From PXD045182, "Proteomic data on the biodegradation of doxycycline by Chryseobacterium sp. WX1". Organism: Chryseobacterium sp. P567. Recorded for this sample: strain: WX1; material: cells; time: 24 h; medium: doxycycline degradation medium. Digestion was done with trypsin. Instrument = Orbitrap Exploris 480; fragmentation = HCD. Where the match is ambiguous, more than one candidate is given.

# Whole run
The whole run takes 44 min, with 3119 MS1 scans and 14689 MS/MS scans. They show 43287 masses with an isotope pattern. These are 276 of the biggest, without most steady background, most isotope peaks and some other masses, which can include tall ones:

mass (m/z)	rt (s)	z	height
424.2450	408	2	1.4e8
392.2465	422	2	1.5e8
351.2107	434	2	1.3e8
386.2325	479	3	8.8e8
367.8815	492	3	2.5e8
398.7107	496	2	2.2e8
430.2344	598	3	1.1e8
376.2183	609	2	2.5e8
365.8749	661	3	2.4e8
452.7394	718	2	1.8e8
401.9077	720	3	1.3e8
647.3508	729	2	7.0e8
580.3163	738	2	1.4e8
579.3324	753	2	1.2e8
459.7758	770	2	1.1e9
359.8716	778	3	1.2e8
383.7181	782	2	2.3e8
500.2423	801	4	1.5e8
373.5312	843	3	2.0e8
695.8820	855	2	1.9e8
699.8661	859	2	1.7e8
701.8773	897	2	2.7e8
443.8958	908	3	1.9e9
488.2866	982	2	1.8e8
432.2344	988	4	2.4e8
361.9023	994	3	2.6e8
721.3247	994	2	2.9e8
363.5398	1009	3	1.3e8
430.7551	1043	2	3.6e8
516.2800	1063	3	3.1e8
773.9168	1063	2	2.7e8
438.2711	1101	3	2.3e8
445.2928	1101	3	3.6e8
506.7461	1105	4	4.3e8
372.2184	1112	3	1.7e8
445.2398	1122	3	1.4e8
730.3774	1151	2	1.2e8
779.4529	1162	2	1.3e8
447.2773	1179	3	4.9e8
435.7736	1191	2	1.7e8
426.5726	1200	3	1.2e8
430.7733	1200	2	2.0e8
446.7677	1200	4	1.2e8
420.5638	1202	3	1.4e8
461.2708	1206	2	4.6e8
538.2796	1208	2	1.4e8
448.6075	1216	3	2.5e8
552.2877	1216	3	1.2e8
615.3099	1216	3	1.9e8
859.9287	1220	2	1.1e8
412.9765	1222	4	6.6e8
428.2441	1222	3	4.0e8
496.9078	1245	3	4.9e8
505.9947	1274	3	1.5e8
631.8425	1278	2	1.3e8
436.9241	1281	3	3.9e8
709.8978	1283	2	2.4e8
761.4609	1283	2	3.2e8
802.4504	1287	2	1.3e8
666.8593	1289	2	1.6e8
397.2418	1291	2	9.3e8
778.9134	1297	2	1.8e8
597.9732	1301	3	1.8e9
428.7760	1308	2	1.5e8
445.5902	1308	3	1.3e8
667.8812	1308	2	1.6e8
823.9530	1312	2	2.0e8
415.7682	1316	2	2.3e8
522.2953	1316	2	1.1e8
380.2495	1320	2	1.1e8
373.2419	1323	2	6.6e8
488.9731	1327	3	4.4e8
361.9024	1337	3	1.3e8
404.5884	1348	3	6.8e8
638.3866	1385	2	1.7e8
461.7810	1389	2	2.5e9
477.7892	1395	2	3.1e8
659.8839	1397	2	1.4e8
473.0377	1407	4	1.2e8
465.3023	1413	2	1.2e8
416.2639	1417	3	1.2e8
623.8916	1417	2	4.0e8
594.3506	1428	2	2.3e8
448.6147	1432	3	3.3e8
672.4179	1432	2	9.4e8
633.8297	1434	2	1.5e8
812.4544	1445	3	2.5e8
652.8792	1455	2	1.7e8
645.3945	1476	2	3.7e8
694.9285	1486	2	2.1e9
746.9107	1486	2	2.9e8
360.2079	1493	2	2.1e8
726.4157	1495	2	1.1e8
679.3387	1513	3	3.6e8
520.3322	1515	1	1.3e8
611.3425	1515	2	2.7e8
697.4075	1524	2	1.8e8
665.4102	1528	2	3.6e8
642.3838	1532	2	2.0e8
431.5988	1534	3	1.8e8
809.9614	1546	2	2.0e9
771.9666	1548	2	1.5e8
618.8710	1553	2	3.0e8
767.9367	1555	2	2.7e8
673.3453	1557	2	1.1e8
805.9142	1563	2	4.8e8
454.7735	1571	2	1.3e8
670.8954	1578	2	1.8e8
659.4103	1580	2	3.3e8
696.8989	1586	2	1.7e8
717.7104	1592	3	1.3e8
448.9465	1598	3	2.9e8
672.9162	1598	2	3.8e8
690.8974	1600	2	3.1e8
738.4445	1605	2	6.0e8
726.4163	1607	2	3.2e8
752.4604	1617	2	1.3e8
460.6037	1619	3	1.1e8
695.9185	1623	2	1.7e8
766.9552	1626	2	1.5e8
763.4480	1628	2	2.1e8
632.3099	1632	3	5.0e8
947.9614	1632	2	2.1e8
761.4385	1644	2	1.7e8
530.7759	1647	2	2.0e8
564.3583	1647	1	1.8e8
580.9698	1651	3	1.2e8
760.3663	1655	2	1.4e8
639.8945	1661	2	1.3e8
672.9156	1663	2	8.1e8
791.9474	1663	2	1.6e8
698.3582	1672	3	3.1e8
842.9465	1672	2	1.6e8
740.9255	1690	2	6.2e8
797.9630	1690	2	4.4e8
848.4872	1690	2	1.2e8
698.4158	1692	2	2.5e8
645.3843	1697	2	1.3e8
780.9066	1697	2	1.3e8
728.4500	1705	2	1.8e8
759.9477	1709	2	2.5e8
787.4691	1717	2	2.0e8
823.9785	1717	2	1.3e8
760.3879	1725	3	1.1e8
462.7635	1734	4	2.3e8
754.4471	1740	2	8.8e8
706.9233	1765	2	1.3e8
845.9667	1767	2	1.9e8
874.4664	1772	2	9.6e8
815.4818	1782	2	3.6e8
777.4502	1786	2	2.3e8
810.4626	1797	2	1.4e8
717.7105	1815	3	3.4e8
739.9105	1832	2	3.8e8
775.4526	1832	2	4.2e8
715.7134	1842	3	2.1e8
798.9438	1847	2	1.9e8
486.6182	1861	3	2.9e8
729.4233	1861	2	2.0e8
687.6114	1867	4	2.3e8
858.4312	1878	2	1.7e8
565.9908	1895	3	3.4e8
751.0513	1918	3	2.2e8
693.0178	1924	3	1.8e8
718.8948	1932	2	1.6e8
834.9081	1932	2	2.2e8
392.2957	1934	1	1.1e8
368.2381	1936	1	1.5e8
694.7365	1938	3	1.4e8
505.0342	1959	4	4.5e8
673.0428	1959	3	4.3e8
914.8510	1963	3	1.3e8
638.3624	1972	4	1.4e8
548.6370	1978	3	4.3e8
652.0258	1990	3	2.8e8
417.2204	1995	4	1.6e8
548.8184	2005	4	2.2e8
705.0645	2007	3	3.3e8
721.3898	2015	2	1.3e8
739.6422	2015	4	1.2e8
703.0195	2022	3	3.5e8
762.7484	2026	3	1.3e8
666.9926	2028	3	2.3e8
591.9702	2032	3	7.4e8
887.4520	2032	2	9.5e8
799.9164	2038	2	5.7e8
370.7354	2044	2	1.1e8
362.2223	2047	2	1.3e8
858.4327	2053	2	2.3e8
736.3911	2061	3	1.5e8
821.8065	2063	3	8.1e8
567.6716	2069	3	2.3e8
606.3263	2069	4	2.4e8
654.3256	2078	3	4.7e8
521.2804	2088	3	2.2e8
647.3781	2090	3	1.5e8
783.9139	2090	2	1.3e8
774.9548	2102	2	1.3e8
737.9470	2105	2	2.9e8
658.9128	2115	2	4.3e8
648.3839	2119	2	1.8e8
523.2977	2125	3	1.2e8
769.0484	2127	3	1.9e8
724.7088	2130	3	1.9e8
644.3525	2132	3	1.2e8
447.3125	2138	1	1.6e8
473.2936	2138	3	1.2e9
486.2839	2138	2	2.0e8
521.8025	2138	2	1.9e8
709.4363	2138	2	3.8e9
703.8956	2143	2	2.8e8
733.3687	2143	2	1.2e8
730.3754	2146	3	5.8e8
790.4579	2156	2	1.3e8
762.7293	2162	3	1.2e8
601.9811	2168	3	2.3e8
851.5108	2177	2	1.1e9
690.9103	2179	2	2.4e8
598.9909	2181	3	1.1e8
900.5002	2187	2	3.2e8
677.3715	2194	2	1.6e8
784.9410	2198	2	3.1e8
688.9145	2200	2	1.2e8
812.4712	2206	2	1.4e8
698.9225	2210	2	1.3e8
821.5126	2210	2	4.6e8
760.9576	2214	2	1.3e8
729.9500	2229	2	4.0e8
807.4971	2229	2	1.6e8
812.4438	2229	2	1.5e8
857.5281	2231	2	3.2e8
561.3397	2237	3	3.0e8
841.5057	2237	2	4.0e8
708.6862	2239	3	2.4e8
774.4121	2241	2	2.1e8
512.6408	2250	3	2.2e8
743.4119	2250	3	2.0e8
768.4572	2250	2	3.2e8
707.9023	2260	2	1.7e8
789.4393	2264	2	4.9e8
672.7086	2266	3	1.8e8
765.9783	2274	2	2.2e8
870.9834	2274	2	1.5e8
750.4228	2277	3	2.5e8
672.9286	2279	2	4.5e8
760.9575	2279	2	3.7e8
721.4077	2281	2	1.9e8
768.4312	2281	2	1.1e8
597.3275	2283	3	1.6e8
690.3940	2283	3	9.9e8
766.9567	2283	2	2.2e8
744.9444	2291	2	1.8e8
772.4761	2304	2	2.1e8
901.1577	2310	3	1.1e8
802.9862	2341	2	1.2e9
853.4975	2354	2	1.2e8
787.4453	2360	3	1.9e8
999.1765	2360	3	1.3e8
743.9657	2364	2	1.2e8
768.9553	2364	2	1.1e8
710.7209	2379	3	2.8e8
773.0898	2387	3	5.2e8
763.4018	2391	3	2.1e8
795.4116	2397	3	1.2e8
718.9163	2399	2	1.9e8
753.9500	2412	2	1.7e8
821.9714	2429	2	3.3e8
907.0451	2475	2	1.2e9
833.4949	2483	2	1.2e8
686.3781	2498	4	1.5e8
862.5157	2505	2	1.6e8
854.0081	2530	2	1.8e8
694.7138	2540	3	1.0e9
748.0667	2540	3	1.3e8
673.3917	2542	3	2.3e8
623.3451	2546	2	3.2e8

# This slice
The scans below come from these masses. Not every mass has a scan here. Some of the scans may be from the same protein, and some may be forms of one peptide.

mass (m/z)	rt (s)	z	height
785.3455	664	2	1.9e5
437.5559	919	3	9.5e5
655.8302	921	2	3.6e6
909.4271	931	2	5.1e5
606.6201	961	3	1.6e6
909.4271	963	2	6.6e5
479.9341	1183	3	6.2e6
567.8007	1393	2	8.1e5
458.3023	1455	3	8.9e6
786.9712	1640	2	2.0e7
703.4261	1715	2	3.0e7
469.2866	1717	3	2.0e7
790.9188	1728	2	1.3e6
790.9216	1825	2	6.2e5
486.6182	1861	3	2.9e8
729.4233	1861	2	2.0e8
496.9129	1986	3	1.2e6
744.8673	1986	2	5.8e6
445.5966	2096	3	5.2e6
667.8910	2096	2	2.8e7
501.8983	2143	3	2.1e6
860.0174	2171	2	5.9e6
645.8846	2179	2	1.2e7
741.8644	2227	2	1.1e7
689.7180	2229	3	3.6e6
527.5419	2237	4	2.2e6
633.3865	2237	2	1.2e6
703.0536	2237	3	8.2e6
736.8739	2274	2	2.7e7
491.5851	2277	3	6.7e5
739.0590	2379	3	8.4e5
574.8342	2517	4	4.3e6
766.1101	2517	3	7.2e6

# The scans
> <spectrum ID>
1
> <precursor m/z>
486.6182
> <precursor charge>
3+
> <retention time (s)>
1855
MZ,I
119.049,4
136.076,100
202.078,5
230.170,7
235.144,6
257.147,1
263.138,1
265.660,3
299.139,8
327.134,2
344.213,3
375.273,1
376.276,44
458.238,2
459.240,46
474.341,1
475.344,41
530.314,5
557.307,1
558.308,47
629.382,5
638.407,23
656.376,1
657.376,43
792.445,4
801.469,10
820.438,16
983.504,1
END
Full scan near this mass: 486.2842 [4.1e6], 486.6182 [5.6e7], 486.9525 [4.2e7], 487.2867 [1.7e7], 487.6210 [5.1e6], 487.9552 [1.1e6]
Putative peptide: [TMT6plex]-NDVVYYVK[TMT6plex]
Reliability: 0.99
Next best: none
Source protein: T9SS type A sorting domain-containing protein (EU348_08870, A0A411DLN1, Chryseobacterium indologenes)
Explained peaks:
* 136.076 = imm. Y
* 558.308 = b3+
* 459.240 = b2+
* 376.276 = y1+
* 657.376 = b4+
* 475.344 = y2+
* 638.407 = y3+
* 820.438 = b5+
* 801.469 = y4+
* 299.139 = int(YY-CO)
* 230.170 = whole tag
* 235.144 = int(VY-CO)
* 629.382 = a4+
* 530.314 = a3+
* 792.445 = a5+
* 344.213 = b1+
* 327.134 = int(YY)
* 983.504 = b6+
* 263.138 = int(VY)

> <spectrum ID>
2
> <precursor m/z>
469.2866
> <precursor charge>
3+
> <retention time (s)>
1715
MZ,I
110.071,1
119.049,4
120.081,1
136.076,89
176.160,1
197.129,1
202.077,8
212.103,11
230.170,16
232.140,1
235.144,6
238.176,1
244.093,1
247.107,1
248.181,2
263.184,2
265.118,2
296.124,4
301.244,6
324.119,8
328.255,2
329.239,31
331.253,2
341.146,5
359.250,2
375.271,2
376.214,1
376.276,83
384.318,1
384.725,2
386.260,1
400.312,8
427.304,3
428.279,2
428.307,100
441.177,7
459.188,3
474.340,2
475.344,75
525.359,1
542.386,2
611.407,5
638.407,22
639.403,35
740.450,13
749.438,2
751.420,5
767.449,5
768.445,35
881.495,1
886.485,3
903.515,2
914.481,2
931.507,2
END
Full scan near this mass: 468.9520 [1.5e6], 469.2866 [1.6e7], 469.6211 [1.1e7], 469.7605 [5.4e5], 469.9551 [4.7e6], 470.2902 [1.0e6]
Putative peptide: [TMT6plex]-VVPNEYVK[TMT6plex]
Reliability: 0.99
Next best: none
Source protein: Uncharacterized protein (EU348_13485, A0A411DPA4, Chryseobacterium indologenes)
Explained peaks:
* 428.307 = b2+
* 136.076 = imm. Y
* 376.276 = y1+
* 475.344 = y2+
* 768.445 = b5+
* 639.403 = b4+
* 329.239 = b1+
* 638.407 = y3+
* 230.170 = whole tag
* 740.450 = a5+
* 212.103 = int(PN)
* 400.312 = a2+
* 301.244 = a1+
* 751.420 = b5-NH3+
* 767.449 = y4+
* 611.407 = a4+
* 341.146 = int(PNE)
* 914.481 = b6-NH3+
* 749.438 = y4-H2O+
* 931.507 = b6+
* 359.250 = y1-NH3+
* 903.515 = a6+
* 238.176 = y2++
* 244.093 = int(NE)
* 525.359 = b3+
* 881.495 = y5+
* 197.129 = int(VP)

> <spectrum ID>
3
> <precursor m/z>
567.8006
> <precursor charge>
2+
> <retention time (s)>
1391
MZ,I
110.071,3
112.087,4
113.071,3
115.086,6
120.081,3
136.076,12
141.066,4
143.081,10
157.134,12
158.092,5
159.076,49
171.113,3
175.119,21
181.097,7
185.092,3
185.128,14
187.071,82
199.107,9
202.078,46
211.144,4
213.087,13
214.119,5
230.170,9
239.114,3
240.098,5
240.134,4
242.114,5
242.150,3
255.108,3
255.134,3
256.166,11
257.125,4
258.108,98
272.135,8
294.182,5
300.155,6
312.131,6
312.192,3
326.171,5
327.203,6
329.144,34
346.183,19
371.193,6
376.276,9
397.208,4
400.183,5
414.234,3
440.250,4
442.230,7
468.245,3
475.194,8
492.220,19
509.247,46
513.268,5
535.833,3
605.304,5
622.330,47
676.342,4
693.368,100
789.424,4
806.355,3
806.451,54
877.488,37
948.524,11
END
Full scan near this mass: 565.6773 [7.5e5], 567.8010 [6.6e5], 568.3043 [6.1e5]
Putative peptide: DAAALAIYGNR
Reliability: 0.99
Next best: none
Source protein: SusC/RagA family TonB-linked outer membrane protein (EU348_03050, A0A411DIJ2, Chryseobacterium indologenes)
Explained peaks:
* 693.368 = y6+
* 258.108 = b3+
* 187.071 = b2+
* 806.451 = y7+
* 159.076 = a2+
* 622.330 = y5+
* 509.247 = y4+
* 877.488 = y8+
* 329.144 = b4+
* 175.119 = y1+
* 346.183 = y3+
* 492.220 = y4-NH3+
* 185.128 = int(AL)
* 136.076 = imm. Y
* 157.134 = int(AL-CO)
* 256.166 = int(AAL)
* 948.524 = y9+
* 143.081 = int(AA)
* 272.135 = y2-NH3+
* 442.230 = b5+
* 327.203 = int(AAAL)
* 115.086 = int(AA-CO)
* 240.098 = b3-H2O+
* 158.092 = y1-NH3+
* 214.119 = int(AAA)
* 605.304 = y5-NH3+
* 513.268 = b6+
* 676.342 = y6-NH3+
* 112.087 = imm. R-NH3
* 414.234 = a5+

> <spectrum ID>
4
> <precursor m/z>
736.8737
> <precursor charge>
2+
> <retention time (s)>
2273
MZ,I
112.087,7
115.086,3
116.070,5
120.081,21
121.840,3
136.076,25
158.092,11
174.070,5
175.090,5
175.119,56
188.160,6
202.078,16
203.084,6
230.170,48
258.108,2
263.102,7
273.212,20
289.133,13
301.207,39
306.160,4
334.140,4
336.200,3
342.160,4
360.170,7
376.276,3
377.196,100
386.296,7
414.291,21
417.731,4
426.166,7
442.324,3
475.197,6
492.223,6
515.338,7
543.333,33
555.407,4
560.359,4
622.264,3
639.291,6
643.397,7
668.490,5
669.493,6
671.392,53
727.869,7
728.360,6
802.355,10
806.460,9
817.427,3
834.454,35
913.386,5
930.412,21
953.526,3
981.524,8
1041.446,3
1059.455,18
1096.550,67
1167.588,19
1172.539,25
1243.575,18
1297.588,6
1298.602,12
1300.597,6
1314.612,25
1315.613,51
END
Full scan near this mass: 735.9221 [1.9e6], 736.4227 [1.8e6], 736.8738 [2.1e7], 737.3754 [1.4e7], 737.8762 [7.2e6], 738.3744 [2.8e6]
Putative peptide: [TMT6plex]-ALEQYFDAMR
Reliability: 0.99
Next best: none
Source protein: 4-alpha-glucanotransferase (EU348_19770, A0A411DSE1, Chryseobacterium indologenes)
Explained peaks:
* 377.196 = y3+
* 1096.550 = b7+
* 175.119 = y1+
* 671.392 = b4+
* 230.170 = whole tag
* 301.207 = b1+
* 834.454 = b5+
* 543.333 = b3+
* 136.076 = imm. Y
* 1172.539 = y9+
* 414.291 = b2+
* 120.081 = imm. F
* 930.412 = y7+
* 273.212 = a1+
* 1167.588 = b8+
* 1059.455 = y8+
* 289.133 = y2-NH3+
* 158.092 = y1-NH3+
* 802.355 = y6+
* 806.460 = a5+
* 981.524 = b6+
* 386.296 = a2+
* 515.338 = a3+
* 360.170 = y3-NH3+
* 263.102 = int(FD)
* 643.397 = a4+
* 727.869 = prec-H2O++
* 426.166 = int(YFD)
* 112.087 = imm. R-NH3
* 475.197 = y4-NH3+
* 203.084 = int(AM)
* 728.360 = prec-NH3++
* 492.223 = y4+
* 639.291 = y5+
* 175.090 = int(AM-CO)
* 913.386 = y7-NH3+
* 306.160 = y2+
* 334.140 = int(FDA)
* 953.526 = a6+
* 817.427 = b5-NH3+
* 1041.446 = y8-H2O+
* 622.264 = y5-NH3+
* 258.108 = int(EQ)

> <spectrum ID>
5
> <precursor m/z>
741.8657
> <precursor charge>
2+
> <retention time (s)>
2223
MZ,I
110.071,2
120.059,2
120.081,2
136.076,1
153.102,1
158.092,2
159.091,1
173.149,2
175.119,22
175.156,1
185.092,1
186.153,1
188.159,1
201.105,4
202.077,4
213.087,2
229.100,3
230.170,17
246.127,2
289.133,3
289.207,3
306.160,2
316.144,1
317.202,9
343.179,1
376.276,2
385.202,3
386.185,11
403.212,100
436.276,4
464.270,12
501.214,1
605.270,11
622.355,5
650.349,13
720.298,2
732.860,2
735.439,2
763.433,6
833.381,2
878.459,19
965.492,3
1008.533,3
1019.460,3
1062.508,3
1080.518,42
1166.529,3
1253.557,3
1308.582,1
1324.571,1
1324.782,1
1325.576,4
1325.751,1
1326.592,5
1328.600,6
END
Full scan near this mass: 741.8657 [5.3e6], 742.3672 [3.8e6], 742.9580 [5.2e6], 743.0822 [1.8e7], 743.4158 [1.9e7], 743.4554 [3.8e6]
Putative peptide: [TMT6plex]-SFWLDSDPMR
Reliability: 0.99
Next best: none
Source protein: SusC/RagA family TonB-linked outer membrane protein (EU348_03050, A0A411DIJ2, Chryseobacterium indologenes)
Explained peaks:
* 403.212 = y3+
* 1080.518 = b7+
* 175.119 = y1+
* 878.459 = b5+
* 230.170 = whole tag
* 650.349 = b3+
* 464.270 = b2+
* 386.185 = y3-NH3+
* 605.270 = y5+
* 317.202 = b1+
* 763.433 = b4+
* 622.355 = a3+
* 201.105 = int(PM-CO)
* 436.276 = a2+
* 229.100 = int(PM)
* 385.202 = y3-H2O+
* 965.492 = b6+
* 289.133 = y2-NH3+
* 289.207 = a1+
* 1019.460 = y8+
* 1062.508 = b7-H2O+
* 1166.529 = y9+
* 213.087 = int(DP)
* 833.381 = y7+
* 158.092 = y1-NH3+
* 306.160 = y2+
* 735.439 = a4+
* 732.860 = prec-H2O++
* 720.298 = y6+
* 120.081 = imm. F
* 159.091 = imm. W
* 185.092 = int(DP-CO)
* 501.214 = y4-NH3+

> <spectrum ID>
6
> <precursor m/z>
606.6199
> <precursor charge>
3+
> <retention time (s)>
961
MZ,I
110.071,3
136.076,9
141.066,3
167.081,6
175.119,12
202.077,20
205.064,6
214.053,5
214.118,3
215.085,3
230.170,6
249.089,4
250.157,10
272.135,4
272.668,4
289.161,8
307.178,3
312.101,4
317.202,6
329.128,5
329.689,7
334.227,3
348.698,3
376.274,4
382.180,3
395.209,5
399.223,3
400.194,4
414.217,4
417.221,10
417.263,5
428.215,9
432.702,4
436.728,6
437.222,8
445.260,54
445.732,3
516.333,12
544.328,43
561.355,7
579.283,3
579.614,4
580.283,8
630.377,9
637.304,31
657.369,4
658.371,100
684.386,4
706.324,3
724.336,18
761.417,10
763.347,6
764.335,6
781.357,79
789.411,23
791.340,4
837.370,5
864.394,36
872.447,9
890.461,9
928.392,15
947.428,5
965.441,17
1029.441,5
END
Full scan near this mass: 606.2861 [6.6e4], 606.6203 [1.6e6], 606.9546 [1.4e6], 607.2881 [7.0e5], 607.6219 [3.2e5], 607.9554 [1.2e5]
Putative peptide: [TMT6plex]-SQVNMTM[Oxidation]GSGYQNR
Reliability: 0.99
Next best: none
Source protein: T9SS type A sorting domain-containing protein (EU348_08870, A0A411DLN1, Chryseobacterium indologenes)
Explained peaks:
* 658.371 = b4+
* 781.357 = y7+
* 445.260 = b2+
* 544.328 = b3+
* 864.394 = y8-CH4SO+
* 637.304 = y5+
* 789.411 = b5+
* 724.336 = y6+
* 965.441 = y9-CH4SO+
* 928.392 = y8+
* 516.333 = a3+
* 175.119 = y1+
* 417.221 = y3+
* 761.417 = a5+
* 872.447 = b6-H2O+
* 136.076 = imm. Y
* 890.461 = b6+
* 630.377 = a4+
* 580.283 = y4+
* 289.161 = y2+
* 230.170 = whole tag
* 205.064 = int(M[Oxidation]G)
* 763.347 = y7-H2O+
* 764.335 = y7-NH3+
* 317.202 = b1+
* 1029.441 = y9+
* 417.263 = a2+
* 400.194 = y3-NH3+
* 249.089 = int(TM[Oxidation])
* 272.135 = y2-NH3+
* 214.118 = int(VN)
* 706.324 = y6-H2O+
* 382.180 = y7-H2O++

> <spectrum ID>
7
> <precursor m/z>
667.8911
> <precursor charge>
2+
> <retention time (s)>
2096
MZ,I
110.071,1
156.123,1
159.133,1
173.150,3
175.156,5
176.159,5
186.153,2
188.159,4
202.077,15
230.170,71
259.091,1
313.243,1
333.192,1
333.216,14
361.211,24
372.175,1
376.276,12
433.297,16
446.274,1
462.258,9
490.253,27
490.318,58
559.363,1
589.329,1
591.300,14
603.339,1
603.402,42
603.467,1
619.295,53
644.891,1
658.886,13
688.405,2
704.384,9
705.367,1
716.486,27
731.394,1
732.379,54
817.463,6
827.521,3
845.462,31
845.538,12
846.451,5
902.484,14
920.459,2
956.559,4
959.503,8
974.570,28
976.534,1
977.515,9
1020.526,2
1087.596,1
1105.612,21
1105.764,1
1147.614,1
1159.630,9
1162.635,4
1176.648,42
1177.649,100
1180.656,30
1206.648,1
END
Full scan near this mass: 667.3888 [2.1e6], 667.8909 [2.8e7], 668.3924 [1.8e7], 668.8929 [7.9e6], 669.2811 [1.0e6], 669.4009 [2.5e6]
Putative peptide: [TMT6plex]-MEELLGGK[TMT6plex]
Reliability: 0.99
Next best: none
Source protein: GH3 auxin-responsive promoter family protein (EU348_17485, A0A411DR66, Chryseobacterium indologenes)
Explained peaks:
* 230.170 = whole tag
* 490.318 = y3+
* 732.379 = b4+
* 619.295 = b3+
* 603.402 = y4+
* 845.462 = b5+
* 974.570 = y7+
* 716.486 = y5+
* 490.253 = b2+
* 361.211 = b1+
* 433.297 = y2+
* 333.216 = a1+
* 591.300 = a3+
* 902.484 = b6+
* 658.886 = prec-H2O++
* 376.276 = y1+
* 462.258 = a2+
* 704.384 = a4+
* 959.503 = b7+
* 817.463 = a5+
* 956.559 = y7-H2O+
* 827.521 = y6-H2O+
* 259.091 = int(EE)
* 372.175 = int(EEL)

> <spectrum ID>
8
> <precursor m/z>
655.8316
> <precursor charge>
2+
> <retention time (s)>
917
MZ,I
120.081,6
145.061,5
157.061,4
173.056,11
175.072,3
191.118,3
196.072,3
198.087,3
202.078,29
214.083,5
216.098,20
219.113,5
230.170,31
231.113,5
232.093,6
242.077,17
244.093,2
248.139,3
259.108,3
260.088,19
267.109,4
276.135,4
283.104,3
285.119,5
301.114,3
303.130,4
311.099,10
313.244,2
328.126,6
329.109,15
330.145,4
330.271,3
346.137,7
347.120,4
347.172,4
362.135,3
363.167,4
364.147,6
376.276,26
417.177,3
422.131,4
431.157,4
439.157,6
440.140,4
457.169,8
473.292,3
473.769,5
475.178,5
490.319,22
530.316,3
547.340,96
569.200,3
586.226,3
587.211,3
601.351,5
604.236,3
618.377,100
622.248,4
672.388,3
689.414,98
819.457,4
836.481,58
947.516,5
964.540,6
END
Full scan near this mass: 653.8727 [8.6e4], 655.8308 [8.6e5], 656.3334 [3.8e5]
Putative peptide: DGSSQFAAGNK[TMT6plex]
Reliability: 0.99
Next best: none
Source protein: SusC/RagA family TonB-linked outer membrane protein (EU348_03050, A0A411DIJ2, Chryseobacterium indologenes)
Explained peaks:
* 618.377 = y4+
* 689.414 = y5+
* 547.340 = y3+
* 836.481 = y6+
* 230.170 = whole tag
* 376.276 = y1+
* 490.319 = y2+
* 216.098 = int(SQ)
* 260.088 = b3+
* 242.077 = b3-H2O+
* 329.109 = b4-H2O+
* 173.056 = b2+
* 457.169 = b5-H2O+
* 120.081 = imm. F
* 964.540 = y7+
* 232.093 = a3+
* 219.113 = int(FA)
* 601.351 = y4-NH3+
* 145.061 = a2+
* 947.516 = y7-NH3+
* 285.119 = int(SSQ-H2O)
* 475.178 = b5+
* 363.167 = int(SQF)
* 157.061 = int(SS-H2O)
* 347.120 = b4+
* 819.457 = y6-NH3+
* 622.248 = b6+
* 276.135 = int(QF)
* 347.172 = int(QFA)
* 303.130 = int(SSQ)
* 248.139 = int(QF-CO)
* 672.388 = y5-NH3+
* 198.087 = int(SQ-H2O)
* 604.236 = b6-H2O+
* 473.292 = y2-NH3+
* 175.072 = int(SS)
* 191.118 = int(FA-CO)
* 530.316 = y3-NH3+

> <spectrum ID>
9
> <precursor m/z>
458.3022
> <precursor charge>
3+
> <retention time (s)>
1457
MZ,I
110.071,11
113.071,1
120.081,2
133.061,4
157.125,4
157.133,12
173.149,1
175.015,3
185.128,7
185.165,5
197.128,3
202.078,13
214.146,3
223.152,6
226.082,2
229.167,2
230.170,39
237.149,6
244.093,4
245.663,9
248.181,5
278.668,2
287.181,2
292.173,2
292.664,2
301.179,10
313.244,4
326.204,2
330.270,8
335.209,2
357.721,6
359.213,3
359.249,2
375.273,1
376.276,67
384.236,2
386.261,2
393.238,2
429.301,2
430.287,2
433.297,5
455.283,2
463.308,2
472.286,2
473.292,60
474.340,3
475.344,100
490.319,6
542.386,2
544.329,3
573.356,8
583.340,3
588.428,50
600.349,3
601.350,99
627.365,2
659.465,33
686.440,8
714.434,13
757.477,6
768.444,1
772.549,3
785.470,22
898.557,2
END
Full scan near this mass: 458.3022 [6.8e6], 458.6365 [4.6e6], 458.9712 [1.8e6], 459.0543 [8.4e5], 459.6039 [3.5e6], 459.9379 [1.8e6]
Putative peptide: [TMT6plex]-GSGLGLAIVK[TMT6plex]
Reliability: 0.95
Next best: none
Source protein: histidine kinase (AOB46_20705, A0A0N0ZSD2, Chryseobacterium indologenes)
Explained peaks:
* 475.344 = y2+
* 601.350 = b5+
* 376.276 = y1+
* 588.428 = y3+
* 230.170 = whole tag
* 659.465 = y4+
* 785.470 = b7+
* 714.434 = b6+
* 157.133 = int(LA-CO)
* 686.440 = a6+
* 573.356 = a5+
* 185.128 = int(LA)
* 757.477 = a7+
* 772.549 = y5+
* 583.340 = b5-H2O+
* 544.329 = b4+
* 359.249 = y1-NH3+
* 898.557 = b8+

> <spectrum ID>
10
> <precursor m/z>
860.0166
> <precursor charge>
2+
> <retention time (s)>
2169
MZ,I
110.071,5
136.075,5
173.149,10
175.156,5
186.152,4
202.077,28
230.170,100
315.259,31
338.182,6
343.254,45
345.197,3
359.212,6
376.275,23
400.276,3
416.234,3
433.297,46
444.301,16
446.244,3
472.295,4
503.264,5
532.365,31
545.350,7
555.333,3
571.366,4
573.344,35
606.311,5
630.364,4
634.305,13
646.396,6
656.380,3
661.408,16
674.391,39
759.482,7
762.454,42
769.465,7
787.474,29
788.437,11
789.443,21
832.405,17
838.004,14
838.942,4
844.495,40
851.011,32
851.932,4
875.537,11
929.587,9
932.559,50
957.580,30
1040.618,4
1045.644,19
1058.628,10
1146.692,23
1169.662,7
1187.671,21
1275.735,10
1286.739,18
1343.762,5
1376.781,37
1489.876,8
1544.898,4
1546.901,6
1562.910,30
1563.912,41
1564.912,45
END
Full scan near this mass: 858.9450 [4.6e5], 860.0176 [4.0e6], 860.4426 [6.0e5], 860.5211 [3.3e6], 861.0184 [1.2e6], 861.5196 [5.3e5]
Putative peptide: [TMT6plex]-ITETLGITEVGK[TMT6plex]
Reliability: 0.99
Next best: none
Source protein: T9SS type A sorting domain-containing protein (EU348_08870, A0A411DLN1, Chryseobacterium indologenes)
Explained peaks:
* 230.170 = whole tag
* 932.559 = y7+
* 433.297 = y2+
* 343.254 = b1+
* 762.454 = y5+
* 844.495 = b6+
* 674.391 = b4+
* 1376.781 = y11+
* 573.344 = b3+
* 851.011 = prec-H2O++
* 315.259 = a1+
* 532.365 = y3+
* 957.580 = b7+
* 787.474 = b5+
* 1146.692 = y9+
* 376.275 = y1+
* 1187.671 = b9+
* 1045.644 = y8+
* 1286.739 = b10+
* 661.408 = y4+
* 444.301 = b2+
* 875.537 = y6+
* 1058.628 = b8+
* 1275.735 = y10+
* 929.587 = a7+
* 769.465 = b5-H2O+
* 545.350 = a3+
* 1169.662 = b9-H2O+
* 759.482 = a5+
* 646.396 = a4+
* 1343.762 = b11+
* 1040.618 = b8-H2O+
* 656.380 = b4-H2O+
* 555.333 = b3-H2O+

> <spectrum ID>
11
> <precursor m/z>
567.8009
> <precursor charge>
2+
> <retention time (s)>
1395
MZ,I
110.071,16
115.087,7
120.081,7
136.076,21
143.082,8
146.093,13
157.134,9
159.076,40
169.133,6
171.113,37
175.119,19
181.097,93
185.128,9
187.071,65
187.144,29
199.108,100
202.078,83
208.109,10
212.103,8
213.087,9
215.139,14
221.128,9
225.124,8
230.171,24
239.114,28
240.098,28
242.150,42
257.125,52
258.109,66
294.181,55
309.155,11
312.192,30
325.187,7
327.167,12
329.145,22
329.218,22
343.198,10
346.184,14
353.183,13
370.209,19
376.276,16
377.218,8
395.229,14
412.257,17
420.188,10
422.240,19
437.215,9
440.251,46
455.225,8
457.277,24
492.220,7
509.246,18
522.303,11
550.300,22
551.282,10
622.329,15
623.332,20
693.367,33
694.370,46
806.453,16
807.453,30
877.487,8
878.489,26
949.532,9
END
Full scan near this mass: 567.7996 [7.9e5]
The same precursor as scan 3 and at about the same time. Shared peaks include that scan's b4+, y1+, y3+, y4+, y5+, y6+, y7+ and y8+.
Putative peptide: DAAALAIYGNR
Reliability: 0.99
Next best: none
Source protein: SusC/RagA family TonB-linked outer membrane protein (EU348_03050, A0A411DIJ2, Chryseobacterium indologenes)
Explained peaks:
* 258.109 = b3+
* 187.071 = b2+
* 159.076 = a2+
* 693.367 = y6+
* 240.098 = b3-H2O+
* 329.145 = b4+
* 136.076 = imm. Y
* 175.119 = y1+
* 509.246 = y4+
* 806.453 = y7+
* 622.329 = y5+
* 346.184 = y3+
* 877.487 = y8+
* 492.220 = y4-NH3+

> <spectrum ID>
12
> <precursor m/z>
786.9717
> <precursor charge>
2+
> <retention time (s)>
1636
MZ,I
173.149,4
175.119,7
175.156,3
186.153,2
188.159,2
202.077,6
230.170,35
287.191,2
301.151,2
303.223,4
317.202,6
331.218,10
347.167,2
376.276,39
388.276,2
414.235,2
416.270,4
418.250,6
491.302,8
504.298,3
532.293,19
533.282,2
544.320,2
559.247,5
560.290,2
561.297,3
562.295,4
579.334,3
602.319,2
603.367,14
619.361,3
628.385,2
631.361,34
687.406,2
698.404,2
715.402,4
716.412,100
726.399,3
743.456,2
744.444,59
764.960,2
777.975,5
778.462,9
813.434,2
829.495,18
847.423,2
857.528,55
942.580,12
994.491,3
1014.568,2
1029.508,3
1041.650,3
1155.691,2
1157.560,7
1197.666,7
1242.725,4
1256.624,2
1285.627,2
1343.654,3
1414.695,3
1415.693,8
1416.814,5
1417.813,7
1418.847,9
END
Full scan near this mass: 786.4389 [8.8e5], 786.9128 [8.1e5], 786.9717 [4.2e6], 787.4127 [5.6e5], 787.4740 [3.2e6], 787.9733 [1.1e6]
Putative peptide: [TMT6plex]-TSNVIIPQDK[TMT6plex]
Reliability: 0.99
Next best: none
Source protein: BON domain-containing protein (EU348_21830, A0A411DTI2, Chryseobacterium indologenes)
Explained peaks:
* 716.412 = y4+
* 744.444 = b5+
* 857.528 = b6+
* 376.276 = y1+
* 230.170 = whole tag
* 631.361 = b4+
* 532.293 = b3+
* 829.495 = y5+
* 603.367 = a4+
* 942.580 = y6+
* 331.218 = b1+
* 778.462 = prec-NH3++
* 491.302 = y2+
* 1197.666 = b9+
* 418.250 = b2+
* 303.223 = a1+
* 1242.725 = y9+
* 1041.650 = y7+
* 504.298 = a3+
* 619.361 = y3+
* 698.404 = y4-H2O+
* 1155.691 = y8+
* 414.235 = int(SNVI)
* 301.151 = int(SNV)

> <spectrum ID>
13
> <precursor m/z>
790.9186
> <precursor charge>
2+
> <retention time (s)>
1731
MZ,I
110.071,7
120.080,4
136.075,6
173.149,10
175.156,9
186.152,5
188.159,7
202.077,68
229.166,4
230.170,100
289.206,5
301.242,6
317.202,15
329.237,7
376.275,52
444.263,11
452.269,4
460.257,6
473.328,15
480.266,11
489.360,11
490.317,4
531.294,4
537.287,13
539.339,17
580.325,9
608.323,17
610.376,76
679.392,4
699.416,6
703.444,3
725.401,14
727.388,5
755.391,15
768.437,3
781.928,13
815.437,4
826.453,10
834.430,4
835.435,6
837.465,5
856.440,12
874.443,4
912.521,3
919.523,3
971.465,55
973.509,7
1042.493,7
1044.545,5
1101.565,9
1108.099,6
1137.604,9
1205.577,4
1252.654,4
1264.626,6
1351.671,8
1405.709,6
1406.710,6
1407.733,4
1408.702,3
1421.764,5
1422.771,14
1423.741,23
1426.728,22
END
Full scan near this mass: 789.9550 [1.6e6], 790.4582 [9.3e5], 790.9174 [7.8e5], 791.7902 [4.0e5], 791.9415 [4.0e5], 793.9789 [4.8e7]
Putative peptide: [TMT6plex]-SYGAFTN[Deamidated]AYK[TMT6plex]
Reliability: 0.99
Next best: none
Source protein: SusC/RagA family TonB-linked outer membrane protein (EU348_03050, A0A411DIJ2, Chryseobacterium indologenes)
Explained peaks:
* 230.170 = whole tag
* 610.376 = y3+
* 971.465 = b7+
* 376.275 = y1+
* 539.339 = y2+
* 608.323 = b4+
* 317.202 = b1+
* 755.391 = b5+
* 725.401 = y4+
* 537.287 = b3+
* 856.440 = b6+
* 480.266 = b2+
* 826.453 = y5+
* 580.325 = a4+
* 973.509 = y6+
* 1042.493 = b8+
* 136.075 = imm. Y
* 289.206 = a1+
* 452.269 = a2+
* 1205.577 = b9+
* 120.080 = imm. F

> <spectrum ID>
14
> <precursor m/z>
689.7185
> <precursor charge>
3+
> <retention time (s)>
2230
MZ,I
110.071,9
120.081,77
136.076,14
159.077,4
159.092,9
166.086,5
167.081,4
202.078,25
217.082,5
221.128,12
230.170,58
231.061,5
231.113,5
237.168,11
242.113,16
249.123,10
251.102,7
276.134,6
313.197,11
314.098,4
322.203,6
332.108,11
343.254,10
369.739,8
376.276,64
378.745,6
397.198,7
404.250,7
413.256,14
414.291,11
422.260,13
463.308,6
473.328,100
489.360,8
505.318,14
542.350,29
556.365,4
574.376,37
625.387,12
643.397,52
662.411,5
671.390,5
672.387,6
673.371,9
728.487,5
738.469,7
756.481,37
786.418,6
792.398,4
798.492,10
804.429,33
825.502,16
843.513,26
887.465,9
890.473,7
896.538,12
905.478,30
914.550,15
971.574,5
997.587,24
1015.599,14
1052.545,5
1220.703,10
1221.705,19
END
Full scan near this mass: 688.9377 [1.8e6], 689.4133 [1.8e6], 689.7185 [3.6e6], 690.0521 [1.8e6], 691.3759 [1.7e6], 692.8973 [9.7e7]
Putative peptide: [TMT6plex]-LAQTLSATFTN[Deamidated]DTPK[TMT6plex]
Reliability: 0.98
Next best: none
Source protein: SusC/RagA family TonB-linked outer membrane protein (EU348_03050, A0A411DIJ2, Chryseobacterium indologenes)
Explained peaks:
* 473.328 = y2+
* 120.081 = imm. F
* 376.276 = y1+
* 230.170 = whole tag
* 643.397 = b4+
* 574.376 = y3+
* 756.481 = b5+
* 804.429 = y5+
* 905.478 = y6+
* 542.350 = b3+
* 843.513 = b6+
* 997.587 = b8-H2O+
* 825.502 = b6-H2O+
* 914.550 = b7+
* 1015.599 = b8+
* 221.128 = int(TF-CO)
* 896.538 = b7-H2O+
* 625.387 = b4-H2O+
* 237.168 = y2++
* 414.291 = b2+
* 332.108 = int(TN[Deamidated]D)
* 249.123 = int(TF)
* 343.254 = b1+
* 887.465 = y6-H2O+
* 738.469 = b5-H2O+
* 786.418 = y5-H2O+
* 728.487 = a5+
* 231.113 = int(TF-H2O)
* 671.390 = y4-H2O+
* 217.082 = int(TN[Deamidated])
* 231.061 = int(N[Deamidated]D)
* 1052.545 = y7+
* 159.077 = int(SA)
* 314.098 = int(TN[Deamidated]D-H2O)
* 556.365 = y3-H2O+

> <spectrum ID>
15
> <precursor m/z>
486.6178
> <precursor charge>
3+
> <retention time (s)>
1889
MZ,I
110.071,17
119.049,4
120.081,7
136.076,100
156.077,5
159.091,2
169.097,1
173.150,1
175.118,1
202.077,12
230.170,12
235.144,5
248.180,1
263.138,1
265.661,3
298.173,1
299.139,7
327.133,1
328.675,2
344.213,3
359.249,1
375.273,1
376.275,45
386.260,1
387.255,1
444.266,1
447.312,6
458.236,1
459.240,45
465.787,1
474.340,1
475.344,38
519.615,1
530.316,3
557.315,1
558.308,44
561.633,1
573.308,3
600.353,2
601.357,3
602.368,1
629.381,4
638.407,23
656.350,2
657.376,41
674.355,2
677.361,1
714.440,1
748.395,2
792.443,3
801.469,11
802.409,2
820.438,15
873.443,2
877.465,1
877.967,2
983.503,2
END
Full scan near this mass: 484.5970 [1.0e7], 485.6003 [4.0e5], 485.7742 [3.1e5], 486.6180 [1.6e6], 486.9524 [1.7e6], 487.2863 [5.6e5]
Same precursor as scan 1. Recurring here: that scan's b3+, b4+, b5+, b6+, y1+, y2+, y3+ and y4+.
Putative peptide: [TMT6plex]-NDVVYYVK[TMT6plex]
Reliability: 0.99
Next best: none
Source protein: T9SS type A sorting domain-containing protein (EU348_08870, A0A411DLN1, Chryseobacterium indologenes)
Explained peaks:
* 136.076 = imm. Y
* 376.275 = y1+
* 459.240 = b2+
* 558.308 = b3+
* 657.376 = b4+
* 475.344 = y2+
* 638.407 = y3+
* 820.438 = b5+
* 230.170 = whole tag
* 801.469 = y4+
* 299.139 = int(YY-CO)
* 235.144 = int(VY-CO)
* 629.381 = a4+
* 530.316 = a3+
* 792.443 = a5+
* 344.213 = b1+
* 983.503 = b6+
* 327.133 = int(YY)
* 263.138 = int(VY)
* 359.249 = y1-NH3+

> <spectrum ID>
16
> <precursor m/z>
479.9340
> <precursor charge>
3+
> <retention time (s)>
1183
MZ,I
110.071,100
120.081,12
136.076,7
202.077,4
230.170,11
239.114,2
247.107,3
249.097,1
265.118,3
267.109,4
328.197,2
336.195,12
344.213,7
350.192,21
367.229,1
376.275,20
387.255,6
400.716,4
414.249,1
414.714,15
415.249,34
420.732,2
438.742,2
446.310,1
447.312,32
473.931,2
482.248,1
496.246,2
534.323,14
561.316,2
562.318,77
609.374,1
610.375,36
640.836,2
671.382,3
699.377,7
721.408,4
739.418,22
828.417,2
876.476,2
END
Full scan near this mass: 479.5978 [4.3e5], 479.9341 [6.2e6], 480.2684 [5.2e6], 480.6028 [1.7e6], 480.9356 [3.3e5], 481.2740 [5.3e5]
Putative peptide: [TMT6plex]-NAFHEYAK[TMT6plex]
Reliability: 0.99
Next best: none
Source protein: a variant or close relative of GH3 auxin-responsive promoter family protein (EU348_17485, A0A411DR66, Chryseobacterium indologenes)
Explained peaks:
* 110.071 = imm. H
* 562.318 = b3+
* 610.375 = y3+
* 415.249 = b2+
* 447.312 = y2+
* 739.418 = y4+
* 350.192 = b4++
* 376.275 = y1+
* 414.714 = b5++
* 534.323 = a3+
* 120.081 = imm. F
* 230.170 = whole tag
* 136.076 = imm. Y
* 344.213 = b1+
* 699.377 = b4+
* 387.255 = a2+
* 721.408 = y4-H2O+
* 267.109 = int(HE)
* 671.382 = a4+
* 876.476 = y5+
* 438.742 = y5++
* 828.417 = b5+
* 496.246 = b6++
* 239.114 = int(HE-CO)
* 473.931 = prec-H2O+++
* 249.097 = int(HE-H2O)

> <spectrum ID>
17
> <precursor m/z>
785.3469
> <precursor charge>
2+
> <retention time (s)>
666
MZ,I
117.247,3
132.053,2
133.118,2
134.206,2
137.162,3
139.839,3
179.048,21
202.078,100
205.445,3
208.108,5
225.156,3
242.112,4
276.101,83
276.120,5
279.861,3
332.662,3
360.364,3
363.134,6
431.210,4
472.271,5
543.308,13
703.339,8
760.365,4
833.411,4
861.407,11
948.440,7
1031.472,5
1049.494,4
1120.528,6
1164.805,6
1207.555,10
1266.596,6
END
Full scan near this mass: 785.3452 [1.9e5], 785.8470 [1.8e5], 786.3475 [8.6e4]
Putative peptide: [TMT6plex]-NQAC[Carbamidomethyl]GTSTASSPC[Carbamidomethyl]
Reliability: 0.99
Next best: none
Source protein: Protein glutaminase domain-containing protein (EU348_08955, A0A411DLS3, Chryseobacterium indologenes)
Explained peaks:
* 276.101 = y2+
* 179.048 = y1+
* 543.308 = b3+
* 861.407 = b6+
* 1207.555 = b10+
* 703.339 = b4+
* 948.440 = b7+
* 1120.528 = b9+
* 363.134 = y3+
* 472.271 = b2+
* 1031.472 = b8-H2O+
* 760.365 = b5+
* 1049.494 = b8+
* 833.411 = a6+

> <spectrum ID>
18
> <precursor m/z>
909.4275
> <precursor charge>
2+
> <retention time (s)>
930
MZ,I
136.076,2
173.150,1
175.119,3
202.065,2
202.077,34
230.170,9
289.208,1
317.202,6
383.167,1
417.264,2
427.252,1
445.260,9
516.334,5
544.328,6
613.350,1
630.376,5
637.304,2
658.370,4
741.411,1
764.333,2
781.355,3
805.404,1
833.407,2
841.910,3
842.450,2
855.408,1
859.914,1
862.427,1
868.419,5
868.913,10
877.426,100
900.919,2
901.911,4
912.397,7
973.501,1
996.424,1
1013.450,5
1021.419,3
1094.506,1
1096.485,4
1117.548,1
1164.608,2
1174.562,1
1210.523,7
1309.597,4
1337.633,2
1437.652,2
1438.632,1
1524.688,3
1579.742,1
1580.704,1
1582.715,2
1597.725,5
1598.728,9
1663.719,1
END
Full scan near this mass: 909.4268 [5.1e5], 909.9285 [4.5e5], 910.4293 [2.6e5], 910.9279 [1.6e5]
The same neutral mass as scan 6, at another charge. A modification may sit on another residue here, which would move the fragments between the two sites. Recurring here: scan 6's b1+, b2+, b3+, b4+, y1+, y5+ and y7+.
Putative peptide: [TMT6plex]-SQVNM[Oxidation]TMGSGYQNR
Reliability: 0.99
Next best: none
Source protein: T9SS type A sorting domain-containing protein (EU348_08870, A0A411DLN1, Chryseobacterium indologenes)
Explained peaks:
* 877.426 = prec-CH4SO++
* 445.260 = b2+
* 230.170 = whole tag
* 1210.523 = y11-CH4SO+
* 912.397 = y8+
* 544.328 = b3+
* 317.202 = b1+
* 630.376 = a4+
* 516.334 = a3+
* 1013.450 = y9+
* 658.370 = b4+
* 1096.485 = y10-CH4SO+
* 1309.597 = y12-CH4SO+
* 175.119 = y1+
* 781.355 = y7+
* 1437.652 = y13-CH4SO+
* 136.076 = imm. Y
* 900.919 = prec-NH3++
* 637.304 = y5+
* 1337.633 = b11-CH4SO+
* 417.264 = a2+
* 842.450 = b6-CH4SO+
* 764.333 = y7-NH3+
* 1579.742 = b13-CH4SO+
* 1117.548 = b9-CH4SO+
* 427.252 = b2-H2O+
* 289.208 = a1+
* 805.404 = b5+
* 973.501 = b7-CH4SO+
* 741.411 = b5-CH4SO+
* 1094.506 = b8+
* 996.424 = y9-NH3+
* 1174.562 = b10-CH4SO+

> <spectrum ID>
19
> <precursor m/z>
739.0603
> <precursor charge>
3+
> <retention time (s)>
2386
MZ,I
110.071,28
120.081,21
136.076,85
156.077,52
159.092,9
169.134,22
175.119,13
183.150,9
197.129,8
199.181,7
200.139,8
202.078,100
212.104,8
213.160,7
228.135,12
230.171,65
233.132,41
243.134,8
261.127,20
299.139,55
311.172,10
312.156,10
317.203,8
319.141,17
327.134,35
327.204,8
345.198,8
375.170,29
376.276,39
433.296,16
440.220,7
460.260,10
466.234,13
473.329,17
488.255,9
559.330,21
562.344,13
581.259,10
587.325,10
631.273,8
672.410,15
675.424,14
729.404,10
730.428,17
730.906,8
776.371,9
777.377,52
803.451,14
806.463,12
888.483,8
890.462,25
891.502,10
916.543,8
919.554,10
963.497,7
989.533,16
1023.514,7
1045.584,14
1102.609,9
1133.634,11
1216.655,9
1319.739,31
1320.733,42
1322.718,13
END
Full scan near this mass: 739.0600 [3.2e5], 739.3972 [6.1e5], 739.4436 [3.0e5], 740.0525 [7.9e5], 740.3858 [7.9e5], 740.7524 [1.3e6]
Putative peptide: none found

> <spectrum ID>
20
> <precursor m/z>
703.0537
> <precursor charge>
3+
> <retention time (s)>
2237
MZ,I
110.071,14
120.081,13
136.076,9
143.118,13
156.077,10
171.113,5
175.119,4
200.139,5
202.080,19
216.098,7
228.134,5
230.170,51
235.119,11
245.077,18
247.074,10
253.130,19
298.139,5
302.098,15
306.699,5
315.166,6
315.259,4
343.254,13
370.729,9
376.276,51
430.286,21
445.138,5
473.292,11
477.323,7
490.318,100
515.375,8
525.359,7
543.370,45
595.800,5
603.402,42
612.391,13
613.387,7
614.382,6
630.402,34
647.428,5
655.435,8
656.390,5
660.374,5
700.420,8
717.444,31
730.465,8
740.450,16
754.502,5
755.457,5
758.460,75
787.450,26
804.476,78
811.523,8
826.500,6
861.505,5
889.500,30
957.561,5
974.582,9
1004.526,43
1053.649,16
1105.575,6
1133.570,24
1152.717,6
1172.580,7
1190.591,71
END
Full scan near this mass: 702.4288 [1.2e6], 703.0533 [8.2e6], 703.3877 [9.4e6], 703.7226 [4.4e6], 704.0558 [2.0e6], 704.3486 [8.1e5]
Putative peptide: [TMT6plex]-ISISQMDEGISNLNK[TMT6plex]
Reliability: 0.99
Next best: none
Source protein: HlyD family efflux transporter periplasmic adaptor subunit (EU348_20230, A0A411DSM0, Chryseobacterium indologenes)
Explained peaks:
* 490.318 = y2+
* 804.476 = y5+
* 758.460 = b5+
* 1190.591 = b9+
* 230.170 = whole tag
* 376.276 = y1+
* 543.370 = b3+
* 1004.526 = b7+
* 603.402 = y3+
* 630.402 = b4+
* 717.444 = y4+
* 889.500 = b6+
* 787.450 = y5-NH3+
* 1133.570 = b8+
* 430.286 = b2+
* 245.077 = int(DE)
* 740.450 = b5-H2O+
* 302.098 = int(DEG)
* 343.254 = b1+
* 143.118 = int(GI-CO)
* 612.391 = b4-H2O+
* 473.292 = y2-NH3+
* 247.074 = int(MD)
* 974.582 = y7+
* 700.420 = y4-NH3+
* 730.465 = a5+
* 515.375 = a3+
* 216.098 = int(SQ)
* 525.359 = b3-H2O+
* 1172.580 = b9-H2O+
* 315.166 = int(ISN)
* 1105.575 = a8+
* 200.139 = int(NL-CO)
* 861.505 = a6+
* 957.561 = y7-NH3+
* 171.113 = int(GI)
* 228.134 = int(NL)
* 315.259 = a1+

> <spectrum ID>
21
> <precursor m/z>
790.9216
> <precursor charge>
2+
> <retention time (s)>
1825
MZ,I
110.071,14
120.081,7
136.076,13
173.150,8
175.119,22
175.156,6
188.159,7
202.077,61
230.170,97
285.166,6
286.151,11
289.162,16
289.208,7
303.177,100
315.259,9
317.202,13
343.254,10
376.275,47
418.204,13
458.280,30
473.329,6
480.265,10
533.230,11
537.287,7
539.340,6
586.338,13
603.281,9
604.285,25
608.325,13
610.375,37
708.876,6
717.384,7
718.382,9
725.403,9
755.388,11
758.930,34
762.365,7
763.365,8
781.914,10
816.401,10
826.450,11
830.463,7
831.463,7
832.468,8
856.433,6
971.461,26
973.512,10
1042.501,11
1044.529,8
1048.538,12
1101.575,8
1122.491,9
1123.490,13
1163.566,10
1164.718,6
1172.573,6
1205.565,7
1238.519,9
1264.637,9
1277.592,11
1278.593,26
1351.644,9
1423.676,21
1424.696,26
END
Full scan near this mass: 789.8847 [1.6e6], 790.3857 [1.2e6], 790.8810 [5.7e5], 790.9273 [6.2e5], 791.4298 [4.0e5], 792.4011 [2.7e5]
The same precursor as scan 13, but 2 min later. Shared peaks include scan 13's b8+, b9+, y1+, y2+, y3+, y4+, y5+ and y6+.
Putative peptide: [TMT6plex]-SYGAFTN[Deamidated]AYK[TMT6plex]
Reliability: 0.99
Next best: none
Source protein: SusC/RagA family TonB-linked outer membrane protein (EU348_03050, A0A411DIJ2, Chryseobacterium indologenes)
Explained peaks:
* 230.170 = whole tag
* 376.275 = y1+
* 610.375 = y3+
* 971.461 = b7+
* 317.202 = b1+
* 136.076 = imm. Y
* 608.325 = b4+
* 826.450 = y5+
* 755.388 = b5+
* 1042.501 = b8+
* 480.265 = b2+
* 973.512 = y6+
* 781.914 = prec-H2O++
* 1264.637 = y9+
* 725.403 = y4+
* 1101.575 = y8+
* 537.287 = b3+
* 289.208 = a1+
* 1205.565 = b9+
* 120.081 = imm. F
* 539.340 = y2+
* 856.433 = b6+

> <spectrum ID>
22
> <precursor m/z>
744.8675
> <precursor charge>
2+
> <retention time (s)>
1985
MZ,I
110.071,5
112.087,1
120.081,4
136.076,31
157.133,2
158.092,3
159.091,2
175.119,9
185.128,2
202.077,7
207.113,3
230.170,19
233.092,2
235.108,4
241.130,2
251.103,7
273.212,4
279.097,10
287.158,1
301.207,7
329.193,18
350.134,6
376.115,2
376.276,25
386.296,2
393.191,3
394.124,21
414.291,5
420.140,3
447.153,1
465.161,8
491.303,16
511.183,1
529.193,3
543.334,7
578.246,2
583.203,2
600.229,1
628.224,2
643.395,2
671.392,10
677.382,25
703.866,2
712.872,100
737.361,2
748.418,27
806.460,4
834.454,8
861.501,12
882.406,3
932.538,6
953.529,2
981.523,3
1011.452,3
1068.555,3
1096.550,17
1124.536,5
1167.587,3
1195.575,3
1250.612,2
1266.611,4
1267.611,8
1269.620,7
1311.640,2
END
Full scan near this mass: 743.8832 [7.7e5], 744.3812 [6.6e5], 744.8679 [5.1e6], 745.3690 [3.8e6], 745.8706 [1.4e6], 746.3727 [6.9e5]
Compared with scan 4, the neutral mass is about 15.99 Da heavier. The peaks in common include scan 4's b2+, b3+, b4+, b5+, b6+, b7+, b8+ and y1+. Shifted by that mass: that scan's y3+ to 393.191.
Putative peptide: [TMT6plex]-ALEQYFDAM[Oxidation]R
Reliability: 0.99
Next best: none
Source protein: 4-alpha-glucanotransferase (EU348_19770, A0A411DSE1, Chryseobacterium indologenes)
Explained peaks:
* 712.872 = prec-CH4SO++
* 136.076 = imm. Y
* 230.170 = whole tag
* 329.193 = y3-CH4SO+
* 1096.550 = b7+
* 671.392 = b4+
* 175.119 = y1+
* 834.454 = b5+
* 301.207 = b1+
* 543.334 = b3+
* 414.291 = b2+
* 1124.536 = y9-CH4SO+
* 120.081 = imm. F
* 806.460 = a5+
* 273.212 = a1+
* 1011.452 = y8-CH4SO+
* 393.191 = y3+
* 1167.587 = b8+
* 882.406 = y7-CH4SO+
* 981.523 = b6+
* 158.092 = y1-NH3+
* 1068.555 = a7+
* 953.529 = a6+
* 386.296 = a2+
* 643.395 = a4+
* 112.087 = imm. R-NH3

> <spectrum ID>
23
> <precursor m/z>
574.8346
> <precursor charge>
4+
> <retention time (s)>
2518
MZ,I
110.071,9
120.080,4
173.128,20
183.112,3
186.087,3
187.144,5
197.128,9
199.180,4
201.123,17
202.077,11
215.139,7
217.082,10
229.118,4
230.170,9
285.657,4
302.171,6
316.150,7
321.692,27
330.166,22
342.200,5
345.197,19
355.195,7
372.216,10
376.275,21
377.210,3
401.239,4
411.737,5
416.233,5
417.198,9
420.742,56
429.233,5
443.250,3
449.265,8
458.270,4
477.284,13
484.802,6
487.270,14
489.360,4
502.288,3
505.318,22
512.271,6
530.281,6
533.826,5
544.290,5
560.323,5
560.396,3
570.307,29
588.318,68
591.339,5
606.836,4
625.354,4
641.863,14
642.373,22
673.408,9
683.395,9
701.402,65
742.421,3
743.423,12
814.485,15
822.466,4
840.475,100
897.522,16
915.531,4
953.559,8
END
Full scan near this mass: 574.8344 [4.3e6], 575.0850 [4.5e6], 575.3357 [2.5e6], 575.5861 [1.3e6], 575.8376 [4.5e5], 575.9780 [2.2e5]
Putative peptide: [TMT6plex]-N[Deamidated]AATILTVTDIIPTHEK[TMT6plex]
Reliability: 0.99
Next best: none
Source protein: Uridine phosphorylase (deoD, A0A411DPN0, Chryseobacterium indologenes)
Explained peaks:
* 840.475 = y5+
* 588.318 = b4+
* 701.402 = b5+
* 420.742 = y5++
* 570.307 = b4-H2O+
* 321.692 = y3++
* 330.166 = int(TDI)
* 642.373 = y3+
* 505.318 = y2+
* 376.275 = y1+
* 173.128 = int(TV-CO)
* 345.197 = b1+
* 201.123 = int(TV)
* 897.522 = b7-H2O+
* 814.485 = b6+
* 487.270 = b3+
* 641.863 = y9++
* 477.284 = y6++
* 743.423 = y4+
* 217.082 = int(TD)
* 372.216 = y4++
* 683.395 = b5-H2O+
* 673.408 = a5+
* 230.170 = whole tag
* 197.128 = int(TI-H2O)
* 417.198 = int(TVTD)
* 110.071 = imm. H
* 953.559 = y6+
* 215.139 = int(TI)
* 316.150 = int(VTD)
* 302.171 = int(TVT)
* 342.200 = int(DII)
* 560.323 = a4+
* 429.233 = int(VTDI)
* 591.339 = y8++
* 416.233 = b2+
* 533.826 = y7++
* 411.737 = y5-H2O++
* 187.144 = int(TI-CO)
* 915.531 = b7+
* 229.118 = int(DI)
* 822.466 = y5-H2O+
* 625.354 = y3-NH3+
* 443.250 = int(TDII)
* 183.112 = int(TV-H2O)

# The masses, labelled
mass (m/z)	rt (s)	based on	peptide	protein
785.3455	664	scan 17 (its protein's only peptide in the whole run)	[TMT6plex]-NQAC[Carbamidomethyl]GTSTASSPC[Carbamidomethyl]	Protein glutaminase domain-containing protein (A0A411DLS3) (rests on one peptide)
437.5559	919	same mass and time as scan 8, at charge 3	DGSSQFAAGNK[TMT6plex]	SusC/RagA family TonB-linked outer membrane protein (A0A411DIJ2)
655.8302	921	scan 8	DGSSQFAAGNK[TMT6plex]	SusC/RagA family TonB-linked outer membrane protein (A0A411DIJ2)
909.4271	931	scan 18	[TMT6plex]-SQVNM[Oxidation]TMGSGYQNR	T9SS type A sorting domain-containing protein (A0A411DLN1)
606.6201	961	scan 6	[TMT6plex]-SQVNMTM[Oxidation]GSGYQNR	T9SS type A sorting domain-containing protein (A0A411DLN1)
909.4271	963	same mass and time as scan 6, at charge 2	[TMT6plex]-SQVNMTM[Oxidation]GSGYQNR	T9SS type A sorting domain-containing protein (A0A411DLN1)
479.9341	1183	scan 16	[TMT6plex]-NAFHEYAK[TMT6plex]	a variant or close relative of GH3 auxin-responsive promoter family protein (A0A411DR66)
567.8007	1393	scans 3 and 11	DAAALAIYGNR	SusC/RagA family TonB-linked outer membrane protein (A0A411DIJ2)
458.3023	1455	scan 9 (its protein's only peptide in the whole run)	[TMT6plex]-GSGLGLAIVK[TMT6plex]	histidine kinase (A0A0N0ZSD2) (rests on one peptide)
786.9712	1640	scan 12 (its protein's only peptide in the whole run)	[TMT6plex]-TSNVIIPQDK[TMT6plex]	BON domain-containing protein (A0A411DTI2) (rests on one peptide)
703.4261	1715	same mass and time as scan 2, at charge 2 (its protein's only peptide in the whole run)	[TMT6plex]-VVPNEYVK[TMT6plex]	Uncharacterized protein (A0A411DPA4) (rests on one peptide)
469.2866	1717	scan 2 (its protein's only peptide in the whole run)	[TMT6plex]-VVPNEYVK[TMT6plex]	Uncharacterized protein (A0A411DPA4) (rests on one peptide)
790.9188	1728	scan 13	[TMT6plex]-SYGAFTN[Deamidated]AYK[TMT6plex]	SusC/RagA family TonB-linked outer membrane protein (A0A411DIJ2)
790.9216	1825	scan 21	[TMT6plex]-SYGAFTN[Deamidated]AYK[TMT6plex]	SusC/RagA family TonB-linked outer membrane protein (A0A411DIJ2)
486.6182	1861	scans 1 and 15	[TMT6plex]-NDVVYYVK[TMT6plex]	T9SS type A sorting domain-containing protein (A0A411DLN1)
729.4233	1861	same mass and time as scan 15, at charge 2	[TMT6plex]-NDVVYYVK[TMT6plex]	T9SS type A sorting domain-containing protein (A0A411DLN1)
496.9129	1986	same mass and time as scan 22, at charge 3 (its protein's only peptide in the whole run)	[TMT6plex]-ALEQYFDAM[Oxidation]R	4-alpha-glucanotransferase (A0A411DSE1) (rests on one peptide)
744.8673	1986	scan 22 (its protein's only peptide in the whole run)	[TMT6plex]-ALEQYFDAM[Oxidation]R	4-alpha-glucanotransferase (A0A411DSE1) (rests on one peptide)
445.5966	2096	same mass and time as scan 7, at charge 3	[TMT6plex]-MEELLGGK[TMT6plex]	GH3 auxin-responsive promoter family protein (A0A411DR66)
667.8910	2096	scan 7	[TMT6plex]-MEELLGGK[TMT6plex]	GH3 auxin-responsive promoter family protein (A0A411DR66)
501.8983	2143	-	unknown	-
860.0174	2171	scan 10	[TMT6plex]-ITETLGITEVGK[TMT6plex]	T9SS type A sorting domain-containing protein (A0A411DLN1)
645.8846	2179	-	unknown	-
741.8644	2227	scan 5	[TMT6plex]-SFWLDSDPMR	SusC/RagA family TonB-linked outer membrane protein (A0A411DIJ2)
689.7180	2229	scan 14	[TMT6plex]-LAQTLSATFTN[Deamidated]DTPK[TMT6plex]	SusC/RagA family TonB-linked outer membrane protein (A0A411DIJ2)
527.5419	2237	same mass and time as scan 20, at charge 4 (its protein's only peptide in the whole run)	[TMT6plex]-ISISQMDEGISNLNK[TMT6plex]	HlyD family efflux transporter periplasmic adaptor subunit (A0A411DSM0) (rests on one peptide)
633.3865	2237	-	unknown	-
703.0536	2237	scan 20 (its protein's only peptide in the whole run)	[TMT6plex]-ISISQMDEGISNLNK[TMT6plex]	HlyD family efflux transporter periplasmic adaptor subunit (A0A411DSM0) (rests on one peptide)
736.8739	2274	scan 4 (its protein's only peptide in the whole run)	[TMT6plex]-ALEQYFDAMR	4-alpha-glucanotransferase (A0A411DSE1) (rests on one peptide)
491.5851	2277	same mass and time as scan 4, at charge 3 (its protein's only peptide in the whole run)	[TMT6plex]-ALEQYFDAMR	4-alpha-glucanotransferase (A0A411DSE1) (rests on one peptide)
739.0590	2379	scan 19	unknown	-
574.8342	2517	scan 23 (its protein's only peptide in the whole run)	[TMT6plex]-N[Deamidated]AATILTVTDIIPTHEK[TMT6plex]	deoD (rests on one peptide)
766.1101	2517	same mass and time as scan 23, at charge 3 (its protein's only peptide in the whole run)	[TMT6plex]-N[Deamidated]AATILTVTDIIPTHEK[TMT6plex]	deoD (rests on one peptide)

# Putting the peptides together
- Scans 1, 6, 10, 15 and 18: 3 peptides of T9SS type A sorting domain-containing protein (EU348_08870, A0A411DLN1, Chryseobacterium indologenes). These scans cover residues 29-42, 297-304 and 332-343 of its 430 residues.
- Scans 3, 5, 8, 11, 13, 14 and 21: 5 peptides of SusC/RagA family TonB-linked outer membrane protein (EU348_03050, A0A411DIJ2, Chryseobacterium indologenes). These scans cover residues 138-148, 276-300, 392-401 and 527-537 of its 949 residues.
- Scans 7 and 16: 2 peptides of GH3 auxin-responsive promoter family protein (EU348_17485, A0A411DR66, Chryseobacterium indologenes) or of its close relatives.